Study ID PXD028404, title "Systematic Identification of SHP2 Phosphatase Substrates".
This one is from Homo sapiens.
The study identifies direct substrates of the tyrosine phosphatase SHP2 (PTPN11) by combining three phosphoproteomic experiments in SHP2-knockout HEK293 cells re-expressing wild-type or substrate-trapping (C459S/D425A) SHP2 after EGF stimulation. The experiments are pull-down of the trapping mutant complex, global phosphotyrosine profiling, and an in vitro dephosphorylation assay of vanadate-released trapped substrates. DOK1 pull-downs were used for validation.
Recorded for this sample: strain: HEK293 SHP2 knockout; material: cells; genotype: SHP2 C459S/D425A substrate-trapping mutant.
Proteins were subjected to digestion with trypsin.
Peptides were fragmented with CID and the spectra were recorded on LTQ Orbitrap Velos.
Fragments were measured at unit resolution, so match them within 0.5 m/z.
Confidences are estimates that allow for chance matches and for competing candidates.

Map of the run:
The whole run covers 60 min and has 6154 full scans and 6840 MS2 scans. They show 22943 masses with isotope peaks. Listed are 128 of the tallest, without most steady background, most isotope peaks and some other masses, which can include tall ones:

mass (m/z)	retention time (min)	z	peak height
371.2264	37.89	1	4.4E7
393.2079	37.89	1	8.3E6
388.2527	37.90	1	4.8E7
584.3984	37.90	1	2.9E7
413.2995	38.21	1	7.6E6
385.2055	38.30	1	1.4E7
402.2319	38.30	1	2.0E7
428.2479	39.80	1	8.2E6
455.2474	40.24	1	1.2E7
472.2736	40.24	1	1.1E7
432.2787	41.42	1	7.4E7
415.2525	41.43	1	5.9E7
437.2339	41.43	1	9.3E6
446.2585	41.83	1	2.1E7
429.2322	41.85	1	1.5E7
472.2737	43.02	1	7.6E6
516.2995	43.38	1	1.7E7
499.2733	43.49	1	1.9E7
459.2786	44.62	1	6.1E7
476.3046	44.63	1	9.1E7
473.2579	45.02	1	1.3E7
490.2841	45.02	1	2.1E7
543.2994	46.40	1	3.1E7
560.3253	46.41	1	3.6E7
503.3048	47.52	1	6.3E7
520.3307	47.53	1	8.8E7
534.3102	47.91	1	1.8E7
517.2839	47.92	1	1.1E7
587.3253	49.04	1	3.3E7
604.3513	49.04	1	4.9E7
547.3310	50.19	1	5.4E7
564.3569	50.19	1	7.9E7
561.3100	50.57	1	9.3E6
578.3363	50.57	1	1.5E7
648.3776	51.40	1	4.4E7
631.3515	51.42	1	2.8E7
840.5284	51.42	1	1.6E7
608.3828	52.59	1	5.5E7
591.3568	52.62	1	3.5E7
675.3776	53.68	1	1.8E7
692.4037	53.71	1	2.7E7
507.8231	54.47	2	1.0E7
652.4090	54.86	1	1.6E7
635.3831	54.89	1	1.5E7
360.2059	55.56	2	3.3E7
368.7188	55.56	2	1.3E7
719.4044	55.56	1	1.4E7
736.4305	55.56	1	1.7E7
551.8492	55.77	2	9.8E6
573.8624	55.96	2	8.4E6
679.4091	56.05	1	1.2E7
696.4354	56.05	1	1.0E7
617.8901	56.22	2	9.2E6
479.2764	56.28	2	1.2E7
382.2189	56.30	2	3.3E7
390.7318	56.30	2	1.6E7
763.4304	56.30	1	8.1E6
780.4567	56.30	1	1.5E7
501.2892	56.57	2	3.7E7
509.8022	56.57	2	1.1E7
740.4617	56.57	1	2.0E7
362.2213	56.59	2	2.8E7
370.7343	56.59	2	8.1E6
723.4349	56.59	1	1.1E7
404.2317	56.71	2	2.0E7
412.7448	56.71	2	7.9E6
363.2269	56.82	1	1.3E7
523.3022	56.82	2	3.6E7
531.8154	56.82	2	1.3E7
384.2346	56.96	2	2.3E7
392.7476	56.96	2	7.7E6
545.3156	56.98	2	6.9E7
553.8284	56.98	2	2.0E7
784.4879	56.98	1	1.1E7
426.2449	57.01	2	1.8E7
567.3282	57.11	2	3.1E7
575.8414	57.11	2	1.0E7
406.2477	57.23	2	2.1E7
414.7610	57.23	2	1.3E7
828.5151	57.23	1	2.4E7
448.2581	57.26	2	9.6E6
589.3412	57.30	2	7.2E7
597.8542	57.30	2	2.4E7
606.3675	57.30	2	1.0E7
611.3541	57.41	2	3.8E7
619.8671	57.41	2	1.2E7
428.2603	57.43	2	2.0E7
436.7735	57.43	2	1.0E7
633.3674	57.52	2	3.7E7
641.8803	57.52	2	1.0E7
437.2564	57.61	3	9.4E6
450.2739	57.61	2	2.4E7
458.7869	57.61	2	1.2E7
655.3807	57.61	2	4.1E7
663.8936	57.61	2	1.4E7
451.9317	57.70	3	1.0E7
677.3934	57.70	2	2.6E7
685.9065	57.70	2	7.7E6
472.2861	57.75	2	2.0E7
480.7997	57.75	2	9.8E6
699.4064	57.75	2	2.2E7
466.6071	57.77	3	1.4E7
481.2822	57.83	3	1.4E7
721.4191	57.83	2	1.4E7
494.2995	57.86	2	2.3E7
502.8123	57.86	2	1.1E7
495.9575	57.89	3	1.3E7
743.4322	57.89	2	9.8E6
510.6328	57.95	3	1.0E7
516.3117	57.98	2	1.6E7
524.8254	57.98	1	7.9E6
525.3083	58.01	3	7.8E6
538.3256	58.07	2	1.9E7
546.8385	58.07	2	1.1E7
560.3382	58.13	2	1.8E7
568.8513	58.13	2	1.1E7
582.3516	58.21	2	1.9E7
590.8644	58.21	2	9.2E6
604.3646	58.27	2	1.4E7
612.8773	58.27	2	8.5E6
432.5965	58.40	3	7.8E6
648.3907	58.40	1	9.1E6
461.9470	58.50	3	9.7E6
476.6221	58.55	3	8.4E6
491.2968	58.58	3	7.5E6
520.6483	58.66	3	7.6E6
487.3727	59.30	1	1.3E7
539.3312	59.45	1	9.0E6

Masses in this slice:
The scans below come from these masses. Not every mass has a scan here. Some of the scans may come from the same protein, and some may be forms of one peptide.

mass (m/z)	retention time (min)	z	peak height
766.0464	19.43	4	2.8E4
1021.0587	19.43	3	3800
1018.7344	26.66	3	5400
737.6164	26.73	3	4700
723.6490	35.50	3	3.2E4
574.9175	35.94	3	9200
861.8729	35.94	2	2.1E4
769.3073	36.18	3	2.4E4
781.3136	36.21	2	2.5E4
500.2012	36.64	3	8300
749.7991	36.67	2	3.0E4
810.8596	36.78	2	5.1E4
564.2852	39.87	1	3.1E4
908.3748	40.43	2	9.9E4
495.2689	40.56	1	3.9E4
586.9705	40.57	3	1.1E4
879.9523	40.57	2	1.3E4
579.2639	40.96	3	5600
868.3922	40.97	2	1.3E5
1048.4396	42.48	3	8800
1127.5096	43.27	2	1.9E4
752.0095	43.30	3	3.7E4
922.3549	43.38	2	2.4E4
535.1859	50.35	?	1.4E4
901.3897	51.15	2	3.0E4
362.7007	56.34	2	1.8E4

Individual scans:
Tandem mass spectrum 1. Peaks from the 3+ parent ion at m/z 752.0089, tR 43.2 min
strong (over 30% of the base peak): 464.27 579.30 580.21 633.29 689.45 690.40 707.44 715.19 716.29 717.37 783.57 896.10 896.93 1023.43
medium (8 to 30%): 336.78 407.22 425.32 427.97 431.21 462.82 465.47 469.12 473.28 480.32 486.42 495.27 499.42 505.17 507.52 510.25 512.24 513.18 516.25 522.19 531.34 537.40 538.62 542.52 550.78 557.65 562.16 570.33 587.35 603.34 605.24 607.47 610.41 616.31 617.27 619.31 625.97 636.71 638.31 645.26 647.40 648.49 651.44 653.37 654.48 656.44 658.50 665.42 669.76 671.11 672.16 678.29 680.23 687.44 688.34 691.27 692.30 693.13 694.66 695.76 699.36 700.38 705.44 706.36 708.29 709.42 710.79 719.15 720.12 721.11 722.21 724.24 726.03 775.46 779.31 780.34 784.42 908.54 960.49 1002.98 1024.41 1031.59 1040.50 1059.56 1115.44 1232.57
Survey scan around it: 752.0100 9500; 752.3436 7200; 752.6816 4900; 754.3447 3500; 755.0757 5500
Peak labels: y5 at 779.31, y6 at 908.54, y7 at 1023.43, y13²⁺ at 783.57, y15²⁺ at 896.10, y18³⁺ at 715.19, b4 at 464.27, b6 at 689.45, b9 at 960.49, b10 at 1031.59, b18²⁺ at 1040.50, b6 13C at 690.40, y5 13C at 780.34, y7 13C at 1024.41
First choice: [-17.0265]-QRPVPQPSSASLDEY[+79.9663]TLM[+15.9949]R
Confidence: 0.95

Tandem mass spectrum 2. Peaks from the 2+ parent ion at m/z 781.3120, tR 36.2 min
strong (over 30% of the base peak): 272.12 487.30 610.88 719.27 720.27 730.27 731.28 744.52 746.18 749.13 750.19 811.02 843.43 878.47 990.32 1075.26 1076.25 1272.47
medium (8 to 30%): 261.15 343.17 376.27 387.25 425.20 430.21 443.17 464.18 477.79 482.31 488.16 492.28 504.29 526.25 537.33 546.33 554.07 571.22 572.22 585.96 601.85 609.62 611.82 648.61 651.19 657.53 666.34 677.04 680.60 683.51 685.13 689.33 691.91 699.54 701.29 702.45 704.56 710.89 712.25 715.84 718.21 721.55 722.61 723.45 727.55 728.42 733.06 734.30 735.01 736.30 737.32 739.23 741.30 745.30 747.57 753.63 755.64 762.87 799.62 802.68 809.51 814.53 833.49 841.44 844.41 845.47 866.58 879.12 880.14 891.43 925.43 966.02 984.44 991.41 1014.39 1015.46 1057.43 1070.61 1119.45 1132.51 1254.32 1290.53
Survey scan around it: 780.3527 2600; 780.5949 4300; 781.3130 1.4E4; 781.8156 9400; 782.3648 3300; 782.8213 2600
Peak labels: y2 at 272.12, y3 at 343.17, y4 at 430.21, y5 at 487.30, y6 at 730.27, y7 at 843.43, y8 at 990.32, y9 at 1119.45, y10²⁺ at 610.88, b4 at 443.17, b5 at 572.22, b6 at 719.27, b8 at 1075.26, b9 at 1132.51, b11 at 1290.53, b4-H2O at 425.20, b5-H2O at 554.07, b6-H2O at 701.29, b8-H2O at 1057.43, b11-H2O at 1272.47, y5 13C at 488.16, y6 13C at 731.28, y7 13C at 844.41, y8 13C at 991.41, b8 13C at 1076.25
First choice: [-17.0265]-QTETEM[+15.9949]LY[+79.9663]GSAPR
Confidence: 0.99

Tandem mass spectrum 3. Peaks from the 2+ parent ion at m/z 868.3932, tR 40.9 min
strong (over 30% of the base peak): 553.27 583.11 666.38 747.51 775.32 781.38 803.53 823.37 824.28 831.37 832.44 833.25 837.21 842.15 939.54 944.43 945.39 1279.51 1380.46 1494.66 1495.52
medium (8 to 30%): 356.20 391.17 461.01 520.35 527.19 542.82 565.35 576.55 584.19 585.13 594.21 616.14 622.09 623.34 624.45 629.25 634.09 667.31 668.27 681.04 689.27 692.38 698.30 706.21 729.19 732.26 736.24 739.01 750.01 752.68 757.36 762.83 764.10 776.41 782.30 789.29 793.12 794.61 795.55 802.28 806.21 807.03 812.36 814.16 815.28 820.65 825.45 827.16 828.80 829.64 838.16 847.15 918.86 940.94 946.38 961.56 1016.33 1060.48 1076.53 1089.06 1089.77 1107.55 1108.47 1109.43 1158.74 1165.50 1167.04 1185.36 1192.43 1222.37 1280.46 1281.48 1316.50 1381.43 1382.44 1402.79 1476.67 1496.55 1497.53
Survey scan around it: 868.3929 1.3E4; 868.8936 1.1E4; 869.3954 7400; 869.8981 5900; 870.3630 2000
Peak labels: y5 at 553.27, y6 at 666.38, y7 at 781.38, y7²⁺ at 391.17, y8 at 944.43, y9 at 1107.55, y11 at 1279.51, y12 at 1380.46, y13 at 1494.66, b3 at 356.20, b6 at 629.25, y13-H2O at 1476.67, b7-NH3 at 775.32, b10-H2O at 1165.50, y6 13C at 667.31, b7-NH3 13C at 776.41, y7 13C at 782.30, y8 13C at 945.39, y9 13C at 1108.47, y11 13C at 1280.46, y12 13C at 1381.43, y13 13C at 1495.52
First choice: IQNTGDYYDLYGGEK
Confidence: 0.99

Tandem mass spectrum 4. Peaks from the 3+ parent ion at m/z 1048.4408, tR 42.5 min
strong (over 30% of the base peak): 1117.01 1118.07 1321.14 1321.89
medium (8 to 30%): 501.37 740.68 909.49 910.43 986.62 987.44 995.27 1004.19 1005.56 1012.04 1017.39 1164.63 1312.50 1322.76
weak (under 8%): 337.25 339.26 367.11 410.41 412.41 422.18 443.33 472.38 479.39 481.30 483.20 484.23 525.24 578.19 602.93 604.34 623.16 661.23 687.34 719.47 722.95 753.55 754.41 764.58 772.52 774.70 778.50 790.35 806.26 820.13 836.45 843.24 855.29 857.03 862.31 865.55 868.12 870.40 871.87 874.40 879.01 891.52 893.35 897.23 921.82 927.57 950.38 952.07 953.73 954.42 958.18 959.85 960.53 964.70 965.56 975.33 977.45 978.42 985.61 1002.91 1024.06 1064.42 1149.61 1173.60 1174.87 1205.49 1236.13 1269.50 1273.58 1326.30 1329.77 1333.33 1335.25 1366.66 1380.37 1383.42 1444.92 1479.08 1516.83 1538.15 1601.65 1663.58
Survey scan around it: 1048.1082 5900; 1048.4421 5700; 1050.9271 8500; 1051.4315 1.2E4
Peak labels: y5 at 578.19, y17²⁺ at 986.62, y19²⁺ at 1117.01, y20²⁺ at 1173.60, y23²⁺ at 1321.14, b5 at 501.37, b9 at 909.49, y9-H2O at 1004.19, y20-H2O²⁺ at 1164.63, y24-H3PO4²⁺ at 1321.89, b5-NH3 at 484.23, y13²⁺ or b14-H2O²⁺ at 740.68, y23-NH3²⁺ or y23-H2O²⁺ at 1312.50
First choice: ANDTVPPTIPYNQSYDQNTGGS[+79.9663]YNSSDR at M+2
Confidence: 0.30
Close rivals: ANDTVPPTIPYNQSYDQNTGGSY[+79.9663]NSSDR at M+2 (confidence 0.15); ANDTVPPTIPYNQSYDQNTGGSYNS[+79.9663]SDR at M+2 (confidence 0.10); ANDTVPPTIPYNQSYDQNTGGSYNSS[+79.9663]DR at M+2 (confidence 0.05)
These differ only in where the modification sits.

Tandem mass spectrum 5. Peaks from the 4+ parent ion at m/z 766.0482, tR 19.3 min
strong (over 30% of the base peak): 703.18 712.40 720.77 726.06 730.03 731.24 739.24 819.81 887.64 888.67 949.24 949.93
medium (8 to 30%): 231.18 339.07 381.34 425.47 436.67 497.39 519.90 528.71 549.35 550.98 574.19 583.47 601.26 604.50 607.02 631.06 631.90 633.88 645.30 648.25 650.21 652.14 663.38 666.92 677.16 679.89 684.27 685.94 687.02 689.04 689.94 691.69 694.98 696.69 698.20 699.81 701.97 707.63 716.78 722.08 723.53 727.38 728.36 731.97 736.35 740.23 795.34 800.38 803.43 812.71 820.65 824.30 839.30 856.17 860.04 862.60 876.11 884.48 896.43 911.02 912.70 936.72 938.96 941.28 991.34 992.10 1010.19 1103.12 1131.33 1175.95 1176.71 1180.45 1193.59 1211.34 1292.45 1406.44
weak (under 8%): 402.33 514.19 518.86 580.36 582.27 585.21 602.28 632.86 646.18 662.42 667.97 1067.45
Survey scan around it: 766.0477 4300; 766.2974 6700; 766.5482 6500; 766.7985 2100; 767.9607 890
Peak labels: y3 at 381.34, y8²⁺ at 549.35, y10 at 1211.34, y12²⁺ at 663.38, y17²⁺ at 819.81, y20²⁺ at 912.70, y28²⁺ at 1180.45, y31³⁺ at 887.64, y33³⁺ at 949.24, b4 at 402.33, b6 at 574.19, b8 at 839.30, b9 at 896.43, b12 at 1067.45, b16²⁺ at 648.25, b17²⁺ at 677.16, b18²⁺ at 712.40, b7-H2O at 684.27, b18-H2O²⁺ at 703.18, b19-H2O²⁺ at 731.97, b23-H2O²⁺ at 860.04
First choice: TDNAGDQHGGGGGGGGGAGAAGGGGGGENY[+79.9663]DDPHK
Confidence: 0.99

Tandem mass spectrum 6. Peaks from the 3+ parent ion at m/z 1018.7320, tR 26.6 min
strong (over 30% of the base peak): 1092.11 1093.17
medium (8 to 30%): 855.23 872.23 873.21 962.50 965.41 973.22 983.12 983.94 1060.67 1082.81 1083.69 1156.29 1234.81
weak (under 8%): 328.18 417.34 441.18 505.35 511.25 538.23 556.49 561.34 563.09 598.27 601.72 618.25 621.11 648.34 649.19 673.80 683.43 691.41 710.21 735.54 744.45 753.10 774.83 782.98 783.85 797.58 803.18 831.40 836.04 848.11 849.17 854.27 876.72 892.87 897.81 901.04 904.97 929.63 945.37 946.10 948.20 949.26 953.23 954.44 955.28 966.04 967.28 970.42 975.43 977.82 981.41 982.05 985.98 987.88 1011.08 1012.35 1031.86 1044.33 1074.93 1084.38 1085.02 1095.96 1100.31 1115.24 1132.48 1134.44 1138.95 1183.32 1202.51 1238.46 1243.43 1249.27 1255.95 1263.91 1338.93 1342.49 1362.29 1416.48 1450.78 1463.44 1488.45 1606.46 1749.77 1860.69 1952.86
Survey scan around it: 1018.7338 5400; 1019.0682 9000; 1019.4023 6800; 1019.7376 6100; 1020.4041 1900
Peak labels: y4 at 417.34, y6 at 561.34, y7 at 648.34, y13²⁺ at 691.41, y17²⁺ at 904.97, y20²⁺ at 1092.11, y21²⁺ at 1156.29, b7 at 872.23, b9 at 1132.48, b12 at 1488.45, b16²⁺ at 965.41, b18²⁺ at 1095.96, y20-H2O²⁺ at 1082.81, b7-H2O at 854.27, b7-NH3 at 855.23, b11-H2O at 1342.49, y7 13C at 649.19
First choice: [-17.0265]-QSSY[+79.9663]SQQPYNNQGQQQNM[+15.9949]ESSGSQGGR
Confidence: 0.90
Close rivals: [-17.0265]-QS[+79.9663]SYSQQPYNNQGQQQNM[+15.9949]ESSGSQGGR (confidence 0.05)
These differ only in where the modification sits.

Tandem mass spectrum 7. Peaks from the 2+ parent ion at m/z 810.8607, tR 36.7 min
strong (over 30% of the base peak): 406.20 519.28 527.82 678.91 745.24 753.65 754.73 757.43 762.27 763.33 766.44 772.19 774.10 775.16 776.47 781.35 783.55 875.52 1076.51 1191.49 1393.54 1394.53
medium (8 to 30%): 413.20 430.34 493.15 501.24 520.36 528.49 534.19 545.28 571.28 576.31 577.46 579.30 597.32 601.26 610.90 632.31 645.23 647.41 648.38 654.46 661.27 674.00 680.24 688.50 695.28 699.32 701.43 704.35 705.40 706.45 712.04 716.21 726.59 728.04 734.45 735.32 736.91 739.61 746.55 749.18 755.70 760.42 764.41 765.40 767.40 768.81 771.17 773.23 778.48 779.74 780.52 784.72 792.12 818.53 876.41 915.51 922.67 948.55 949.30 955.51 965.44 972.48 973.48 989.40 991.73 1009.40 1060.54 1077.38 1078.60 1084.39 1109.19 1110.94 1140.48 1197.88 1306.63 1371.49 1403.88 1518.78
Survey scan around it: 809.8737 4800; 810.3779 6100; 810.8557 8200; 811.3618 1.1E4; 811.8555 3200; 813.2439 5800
Peak labels: y4 at 406.20, y5 at 519.28, y6 at 762.27, y7 at 875.52, y8 at 989.40, y9 at 1076.51, y10 at 1191.49, y11 at 1306.63, y12 at 1393.54, y13²⁺ at 754.73, b5 at 545.28, b6 at 632.31, y5-H2O at 501.24, b4-NH3 at 413.20, b9-H2O at 1084.39, y6-NH3 or y13-H2O²⁺ at 745.24, y5 13C at 520.36, y6 13C at 763.33, y7 13C at 876.41, y9 13C at 1077.38, y12 13C at 1394.53
First choice: INSDDSNLY[+79.9663]LTASK
Confidence: 0.99

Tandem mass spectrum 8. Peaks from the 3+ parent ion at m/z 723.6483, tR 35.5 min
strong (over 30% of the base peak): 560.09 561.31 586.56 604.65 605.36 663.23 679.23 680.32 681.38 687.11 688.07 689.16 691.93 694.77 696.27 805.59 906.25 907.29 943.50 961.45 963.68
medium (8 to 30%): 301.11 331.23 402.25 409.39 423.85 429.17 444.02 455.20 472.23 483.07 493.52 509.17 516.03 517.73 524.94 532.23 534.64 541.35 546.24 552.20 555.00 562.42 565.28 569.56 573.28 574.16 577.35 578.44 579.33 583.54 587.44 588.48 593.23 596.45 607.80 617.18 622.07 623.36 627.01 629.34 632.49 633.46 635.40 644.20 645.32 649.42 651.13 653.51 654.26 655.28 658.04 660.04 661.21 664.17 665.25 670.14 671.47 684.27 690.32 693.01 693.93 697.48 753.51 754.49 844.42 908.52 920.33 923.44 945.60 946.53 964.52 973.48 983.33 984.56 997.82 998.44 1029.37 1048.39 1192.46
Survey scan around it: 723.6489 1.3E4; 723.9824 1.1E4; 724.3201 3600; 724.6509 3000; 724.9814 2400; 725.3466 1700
Peak labels: y3 at 331.23, y4 at 402.25, y6 at 663.23, y7 at 906.25, y9²⁺ at 561.31, y10²⁺ at 604.65, y11²⁺ at 654.26, y14²⁺ at 805.59, y17²⁺ at 963.68, b5 at 560.09, b9 at 961.45, b10 at 1048.39, b10²⁺ at 524.94, b12²⁺ at 632.49, b18²⁺ at 997.82
First choice: LEGM[+15.9949]LSQSVSSQY[+79.9663]NM[+15.9949]AGVR
Confidence: 0.75
Close rivals: LEGM[+15.9949]LSQSVSS[+79.9663]QYNM[+15.9949]AGVR (confidence 0.20)
These differ only in where the modification sits.

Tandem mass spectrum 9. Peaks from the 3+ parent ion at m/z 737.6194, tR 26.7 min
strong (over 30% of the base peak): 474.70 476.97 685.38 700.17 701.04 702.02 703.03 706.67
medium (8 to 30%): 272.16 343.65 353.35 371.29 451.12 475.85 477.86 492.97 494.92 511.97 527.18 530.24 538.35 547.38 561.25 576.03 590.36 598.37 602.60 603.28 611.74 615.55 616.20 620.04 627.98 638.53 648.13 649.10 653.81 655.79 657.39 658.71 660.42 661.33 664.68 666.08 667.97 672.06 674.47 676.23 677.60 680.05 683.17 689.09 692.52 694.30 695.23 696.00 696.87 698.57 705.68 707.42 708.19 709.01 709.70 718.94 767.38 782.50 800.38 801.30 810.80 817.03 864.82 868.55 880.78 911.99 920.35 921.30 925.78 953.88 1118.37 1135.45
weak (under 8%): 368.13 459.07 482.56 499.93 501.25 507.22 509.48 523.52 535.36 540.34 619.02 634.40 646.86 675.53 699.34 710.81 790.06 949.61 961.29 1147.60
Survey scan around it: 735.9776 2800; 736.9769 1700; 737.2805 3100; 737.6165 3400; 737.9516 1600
Peak labels: y2 at 272.16, y3 at 371.29, y5 at 685.38, y6 at 800.38, y11²⁺ at 703.03, y12²⁺ at 767.38, y13²⁺ at 810.80, y14²⁺ at 868.55, b7 at 590.36, b12 at 1135.45, b16-H2O²⁺ at 790.06, b10 or b17²⁺ at 920.35
First choice: GGADSSDSQDSQQM[+15.9949]DAY[+79.9663]VPR at M+1
Confidence: 0.99

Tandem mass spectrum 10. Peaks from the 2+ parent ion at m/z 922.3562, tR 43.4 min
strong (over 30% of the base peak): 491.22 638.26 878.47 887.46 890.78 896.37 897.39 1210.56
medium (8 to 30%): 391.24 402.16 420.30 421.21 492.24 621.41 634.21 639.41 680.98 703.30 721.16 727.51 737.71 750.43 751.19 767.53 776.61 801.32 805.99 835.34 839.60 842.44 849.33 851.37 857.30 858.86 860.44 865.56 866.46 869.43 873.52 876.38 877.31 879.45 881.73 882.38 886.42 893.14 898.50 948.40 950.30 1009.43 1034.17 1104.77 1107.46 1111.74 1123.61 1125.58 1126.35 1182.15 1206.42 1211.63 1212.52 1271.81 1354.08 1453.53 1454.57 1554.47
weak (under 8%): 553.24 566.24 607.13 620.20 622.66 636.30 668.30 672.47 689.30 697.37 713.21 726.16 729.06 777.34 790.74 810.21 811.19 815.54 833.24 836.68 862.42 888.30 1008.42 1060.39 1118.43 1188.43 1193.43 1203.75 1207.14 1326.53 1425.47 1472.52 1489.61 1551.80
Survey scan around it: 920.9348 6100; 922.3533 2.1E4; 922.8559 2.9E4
Peak labels: y4 at 420.30, y5 at 491.22, y6 at 638.26, y8 at 896.37, y9 at 1009.43, y10 at 1123.61, y11 at 1210.56, y12 at 1453.53, y12²⁺ at 727.51, b3 at 391.24, b4 at 634.21, b5 at 721.16, b6 at 835.34, b7 at 948.40, b9 at 1206.42, y4-H2O at 402.16, y6-H2O at 620.20, y10-H2O²⁺ at 553.24, y11-NH3 at 1193.43, b8-NH3 at 1060.39, b9-H2O at 1188.43, y6 13C at 639.41, y8 13C at 897.39, y11 13C at 1211.63, y12 13C at 1454.57
First choice: M[+15.9949]NEY[+79.9663]SNIEEFAEGSK
Confidence: 0.99

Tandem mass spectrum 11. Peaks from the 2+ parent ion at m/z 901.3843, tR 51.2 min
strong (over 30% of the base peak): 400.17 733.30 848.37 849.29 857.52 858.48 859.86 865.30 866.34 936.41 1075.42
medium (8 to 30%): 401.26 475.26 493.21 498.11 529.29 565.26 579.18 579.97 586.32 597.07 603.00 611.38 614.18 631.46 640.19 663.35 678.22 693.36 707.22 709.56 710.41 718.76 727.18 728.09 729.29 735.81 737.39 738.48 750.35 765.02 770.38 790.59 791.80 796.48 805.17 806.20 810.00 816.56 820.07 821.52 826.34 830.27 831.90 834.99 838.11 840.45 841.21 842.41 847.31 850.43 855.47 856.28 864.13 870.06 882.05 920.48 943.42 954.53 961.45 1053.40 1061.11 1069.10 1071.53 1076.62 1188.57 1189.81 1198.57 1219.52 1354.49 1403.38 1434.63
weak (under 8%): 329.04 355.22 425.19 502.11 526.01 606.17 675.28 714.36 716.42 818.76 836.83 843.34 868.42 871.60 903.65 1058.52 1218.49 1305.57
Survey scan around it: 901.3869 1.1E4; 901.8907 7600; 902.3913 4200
Peak labels: y4 at 400.17, y5 at 529.29, y6 at 586.32, y7 at 733.30, y8 at 848.37, y8²⁺ at 425.19, y9 at 961.45, y10 at 1075.42, y11 at 1188.57, b5 at 614.18, b6 at 727.18, b7 at 841.21, y7-NH3 at 716.42, y9-H2O at 943.42, y10-NH3 at 1058.52, b8-H3PO4 at 856.28, b8-H2O at 936.41, y4 13C at 401.26, b7 13C at 842.41, y8 13C at 849.29
First choice: S[+79.9663]PGEYINIDFGEPGAR
Confidence: 0.55
Close rivals: SPGEY[+79.9663]INIDFGEPGAR (confidence 0.45)
These differ only in where the modification sits.

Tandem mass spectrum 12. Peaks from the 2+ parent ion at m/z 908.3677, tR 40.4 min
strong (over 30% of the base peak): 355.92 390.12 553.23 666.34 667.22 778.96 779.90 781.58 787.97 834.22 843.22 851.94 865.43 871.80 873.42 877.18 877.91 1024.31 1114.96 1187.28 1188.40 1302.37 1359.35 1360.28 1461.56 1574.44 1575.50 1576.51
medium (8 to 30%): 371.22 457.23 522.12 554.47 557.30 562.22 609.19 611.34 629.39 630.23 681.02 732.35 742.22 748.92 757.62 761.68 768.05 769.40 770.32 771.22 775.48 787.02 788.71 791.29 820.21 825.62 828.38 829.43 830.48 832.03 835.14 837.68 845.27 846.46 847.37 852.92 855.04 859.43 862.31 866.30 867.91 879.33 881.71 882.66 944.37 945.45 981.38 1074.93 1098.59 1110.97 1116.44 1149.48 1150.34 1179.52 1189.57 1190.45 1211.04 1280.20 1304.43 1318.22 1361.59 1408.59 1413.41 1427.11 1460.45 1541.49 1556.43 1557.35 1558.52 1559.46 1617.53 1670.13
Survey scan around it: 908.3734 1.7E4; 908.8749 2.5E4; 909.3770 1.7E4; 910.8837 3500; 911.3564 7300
Peak labels: y4 at 390.12, y5 at 553.23, y6 at 666.34, y8 at 1024.31, y9 at 1187.28, y10 at 1302.37, y11 at 1359.35, y12 at 1460.45, y13 at 1574.44, y13²⁺ at 787.97, y14²⁺ at 851.94, b3 at 355.92, b4 at 457.23, b6 at 629.39, b9 at 1150.34, y13-H2O at 1556.43, y9 13C at 1188.40, y11 13C at 1360.28
First choice: IQNTGDYY[+79.9663]DLYGGEK
Confidence: 0.50
Close rivals: IQNTGDY[+79.9663]YDLYGGEK (confidence 0.50)
These differ only in where the modification sits.

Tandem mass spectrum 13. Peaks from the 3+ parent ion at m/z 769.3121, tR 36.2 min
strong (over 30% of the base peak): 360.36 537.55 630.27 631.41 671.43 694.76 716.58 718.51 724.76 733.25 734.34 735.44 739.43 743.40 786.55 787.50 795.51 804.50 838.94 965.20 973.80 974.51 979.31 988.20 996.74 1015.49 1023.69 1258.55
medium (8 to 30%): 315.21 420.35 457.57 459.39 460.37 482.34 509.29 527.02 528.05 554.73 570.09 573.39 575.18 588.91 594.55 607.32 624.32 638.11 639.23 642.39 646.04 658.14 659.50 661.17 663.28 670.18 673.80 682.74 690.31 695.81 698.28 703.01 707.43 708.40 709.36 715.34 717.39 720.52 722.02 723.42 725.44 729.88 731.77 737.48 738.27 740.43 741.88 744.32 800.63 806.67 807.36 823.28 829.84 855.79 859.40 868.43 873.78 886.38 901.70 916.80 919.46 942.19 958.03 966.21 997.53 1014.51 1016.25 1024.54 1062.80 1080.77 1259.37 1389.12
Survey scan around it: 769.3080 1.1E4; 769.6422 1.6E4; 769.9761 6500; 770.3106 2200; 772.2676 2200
Peak labels: y3 at 360.36, y4 at 459.39, y5 at 573.39, y8 at 804.50, y9 at 919.46, y17²⁺ at 996.74, b2 at 315.21, b7 at 886.38, b8 at 1015.49, b9 at 1258.55, b12²⁺ at 795.51, b13²⁺ at 838.94, b16²⁺ at 973.80, b17²⁺ at 1023.69, b18²⁺ at 1080.77, b4-H2O at 509.29, b6-H2O at 739.43, b7-H2O at 868.43, b17-H2O²⁺ at 1014.51, b6-H2O 13C at 740.43, b9 13C at 1259.37
First choice: WQPDTEEEY[+79.9663]EDSSGNVVNK
Confidence: 0.85
Close rivals: WQPDT[+79.9663]EEEYEDSSGNVVNK (confidence 0.10)
These differ only in where the modification sits.

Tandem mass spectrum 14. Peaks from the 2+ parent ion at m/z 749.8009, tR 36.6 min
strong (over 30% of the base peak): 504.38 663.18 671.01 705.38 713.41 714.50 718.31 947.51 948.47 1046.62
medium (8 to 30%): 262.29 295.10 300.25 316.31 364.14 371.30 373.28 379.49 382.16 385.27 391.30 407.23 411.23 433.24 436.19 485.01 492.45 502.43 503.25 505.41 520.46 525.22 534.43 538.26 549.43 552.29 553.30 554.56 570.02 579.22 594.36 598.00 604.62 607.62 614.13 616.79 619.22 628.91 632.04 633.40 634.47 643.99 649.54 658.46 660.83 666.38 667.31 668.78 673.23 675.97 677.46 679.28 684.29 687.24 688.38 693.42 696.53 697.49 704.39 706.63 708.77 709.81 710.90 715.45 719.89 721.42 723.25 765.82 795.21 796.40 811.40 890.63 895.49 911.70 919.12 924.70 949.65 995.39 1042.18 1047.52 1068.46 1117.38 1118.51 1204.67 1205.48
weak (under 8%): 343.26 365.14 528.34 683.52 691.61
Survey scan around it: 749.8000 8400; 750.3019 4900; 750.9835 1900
Peak labels: y2 at 262.29, y3 at 391.30, y4 at 504.38, y5 at 633.40, y6 at 704.39, y7 at 947.51, y8 at 1046.62, y10 at 1204.67, b2 at 295.10, b3 at 382.16, b5 at 552.29, b6 at 795.21, b8 at 995.39, b3-H2O at 364.14, b5-H2O at 534.43, y4 13C at 505.41, y7 13C at 948.47, y8 13C at 1047.52, y10 13C at 1205.48
First choice: M[+15.9949]M[+15.9949]SAVY[+79.9663]AELESR
Confidence: 0.99

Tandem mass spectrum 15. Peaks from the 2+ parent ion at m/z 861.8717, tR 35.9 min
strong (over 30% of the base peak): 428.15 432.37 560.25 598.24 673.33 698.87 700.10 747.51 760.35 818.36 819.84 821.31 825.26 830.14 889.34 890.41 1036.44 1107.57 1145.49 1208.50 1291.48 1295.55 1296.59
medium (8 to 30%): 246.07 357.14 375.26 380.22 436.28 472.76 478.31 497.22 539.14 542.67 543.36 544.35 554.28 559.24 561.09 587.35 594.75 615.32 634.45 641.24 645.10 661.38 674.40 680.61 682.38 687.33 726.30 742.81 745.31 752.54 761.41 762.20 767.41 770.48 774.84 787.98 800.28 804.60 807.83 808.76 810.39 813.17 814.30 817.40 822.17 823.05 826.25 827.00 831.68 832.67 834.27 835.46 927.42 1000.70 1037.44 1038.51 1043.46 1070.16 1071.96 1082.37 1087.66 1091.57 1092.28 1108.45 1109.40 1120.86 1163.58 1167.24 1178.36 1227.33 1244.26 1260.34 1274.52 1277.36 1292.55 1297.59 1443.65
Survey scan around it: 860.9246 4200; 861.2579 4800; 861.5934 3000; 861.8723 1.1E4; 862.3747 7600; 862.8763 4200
Peak labels: y2 at 246.07, y3 at 375.26, y4 at 432.37, y5 at 560.25, y6 at 673.33, y7 at 760.35, y8 at 889.34, y9 at 1036.44, y10 at 1107.57, y10²⁺ at 554.28, y11 at 1208.50, y12 at 1295.55, b3 at 428.15, b6 at 687.33, b7 at 834.27, b10 at 1163.58, b11 at 1291.48, y3-H2O at 357.14, b4-H2O at 497.22, b5-H2O at 598.24, y5 13C at 561.09, y6 13C at 674.40, y7 13C at 761.41, y8 13C at 890.41, y9 13C at 1037.44, y10 13C at 1108.45, b11 13C at 1292.55, y12 13C at 1296.59
First choice: ALY[+79.9663]STAM[+15.9949]ESIQGEAR
Confidence: 0.99

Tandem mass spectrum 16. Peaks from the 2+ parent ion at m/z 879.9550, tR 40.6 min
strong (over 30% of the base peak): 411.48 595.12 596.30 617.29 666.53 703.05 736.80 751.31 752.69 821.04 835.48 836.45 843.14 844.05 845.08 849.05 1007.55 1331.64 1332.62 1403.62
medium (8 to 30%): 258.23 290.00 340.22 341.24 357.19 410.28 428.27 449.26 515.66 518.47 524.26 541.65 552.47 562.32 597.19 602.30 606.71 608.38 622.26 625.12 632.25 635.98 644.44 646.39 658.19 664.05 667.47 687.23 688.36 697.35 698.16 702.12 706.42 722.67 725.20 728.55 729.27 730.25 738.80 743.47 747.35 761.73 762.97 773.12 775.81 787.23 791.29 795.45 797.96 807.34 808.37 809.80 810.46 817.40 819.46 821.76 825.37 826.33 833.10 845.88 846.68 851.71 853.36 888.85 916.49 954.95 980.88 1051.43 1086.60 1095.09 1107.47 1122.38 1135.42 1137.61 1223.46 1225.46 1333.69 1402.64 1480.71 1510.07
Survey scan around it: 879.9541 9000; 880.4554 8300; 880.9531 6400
Peak labels: y5 at 617.29, y6 at 730.25, y8 at 1007.55, y9 at 1135.42, y11 at 1331.64, y11²⁺ at 666.53, y12 at 1402.64, y12²⁺ at 702.12, y13²⁺ at 751.31, b2 at 258.23, b3 at 357.19, b4 at 428.27, b3-NH3 at 340.22, b4-H2O at 410.28, b13-H2O at 1480.71, a6 at 596.30, y11 13C at 1332.62
First choice: QEVAPVQYNIVEQNK
Confidence: 0.99

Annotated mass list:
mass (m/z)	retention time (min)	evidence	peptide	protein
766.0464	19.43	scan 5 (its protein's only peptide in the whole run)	TDNAGDQHGGGGGGGGGAGAAGGGGGGENY[+79.9663]DDPHK	HNRNPL (rests on one peptide)
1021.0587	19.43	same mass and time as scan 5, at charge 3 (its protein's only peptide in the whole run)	TDNAGDQHGGGGGGGGGAGAAGGGGGGENY[+79.9663]DDPHK	HNRNPL (rests on one peptide)
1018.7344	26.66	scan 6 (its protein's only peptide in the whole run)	[-17.0265]-QSSY[+79.9663]SQQPYNNQGQQQNM[+15.9949]ESSGSQGGR (site uncertain)	TAF15 (rests on one peptide)
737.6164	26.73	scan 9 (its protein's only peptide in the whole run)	GGADSSDSQDSQQM[+15.9949]DAY[+79.9663]VPR at M+1	JCAD (rests on one peptide)
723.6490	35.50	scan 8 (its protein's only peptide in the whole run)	LEGM[+15.9949]LSQSVSSQY[+79.9663]NM[+15.9949]AGVR (site uncertain)	CLNS1A (rests on one peptide)
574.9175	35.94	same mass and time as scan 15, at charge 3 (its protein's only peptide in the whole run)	ALY[+79.9663]STAM[+15.9949]ESIQGEAR	PIP5K1A (or a close relative) (rests on one peptide)
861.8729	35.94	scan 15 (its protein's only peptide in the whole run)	ALY[+79.9663]STAM[+15.9949]ESIQGEAR	PIP5K1A (or a close relative) (rests on one peptide)
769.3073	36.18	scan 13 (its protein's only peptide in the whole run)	WQPDTEEEY[+79.9663]EDSSGNVVNK (site uncertain)	SF3A3 (rests on one peptide)
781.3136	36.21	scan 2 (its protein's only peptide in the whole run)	[-17.0265]-QTETEM[+15.9949]LY[+79.9663]GSAPR	PRC1 (rests on one peptide)
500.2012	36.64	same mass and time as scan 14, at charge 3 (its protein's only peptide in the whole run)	M[+15.9949]M[+15.9949]SAVY[+79.9663]AELESR	GRID2IP (rests on one peptide)
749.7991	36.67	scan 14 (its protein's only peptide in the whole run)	M[+15.9949]M[+15.9949]SAVY[+79.9663]AELESR	GRID2IP (rests on one peptide)
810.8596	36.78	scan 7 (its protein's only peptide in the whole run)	INSDDSNLY[+79.9663]LTASK	RAB34 (rests on one peptide)
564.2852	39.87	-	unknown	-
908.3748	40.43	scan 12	IQNTGDYY[+79.9663]DLYGGEK (site uncertain)	PTPN11
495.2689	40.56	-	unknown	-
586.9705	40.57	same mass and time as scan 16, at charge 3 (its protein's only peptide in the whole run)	QEVAPVQYNIVEQNK	ROBO1 (rests on one peptide)
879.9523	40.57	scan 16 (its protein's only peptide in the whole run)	QEVAPVQYNIVEQNK	ROBO1 (rests on one peptide)
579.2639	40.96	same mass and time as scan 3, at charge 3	IQNTGDYYDLYGGEK	PTPN11
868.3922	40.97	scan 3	IQNTGDYYDLYGGEK	PTPN11
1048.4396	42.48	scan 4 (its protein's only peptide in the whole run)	ANDTVPPTIPYNQSYDQNTGGS[+79.9663]YNSSDR at M+2 (only a guess)	ROBO1, if the peptide is right (rests on one peptide)
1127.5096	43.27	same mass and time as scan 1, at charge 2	[-17.0265]-QRPVPQPSSASLDEY[+79.9663]TLM[+15.9949]R	IRS2
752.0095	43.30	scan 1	[-17.0265]-QRPVPQPSSASLDEY[+79.9663]TLM[+15.9949]R	IRS2
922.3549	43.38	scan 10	M[+15.9949]NEY[+79.9663]SNIEEFAEGSK	HNRNPDL
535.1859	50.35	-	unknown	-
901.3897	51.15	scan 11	S[+79.9663]PGEYINIDFGEPGAR (site uncertain)	IRS2
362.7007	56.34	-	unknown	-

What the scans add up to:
- Scans 1 and 11: 2 peptides of Insulin receptor substrate 2 (IRS2, Q9Y4H2). These scans cover residues 584-602 and 915-930 of its 1338 residues.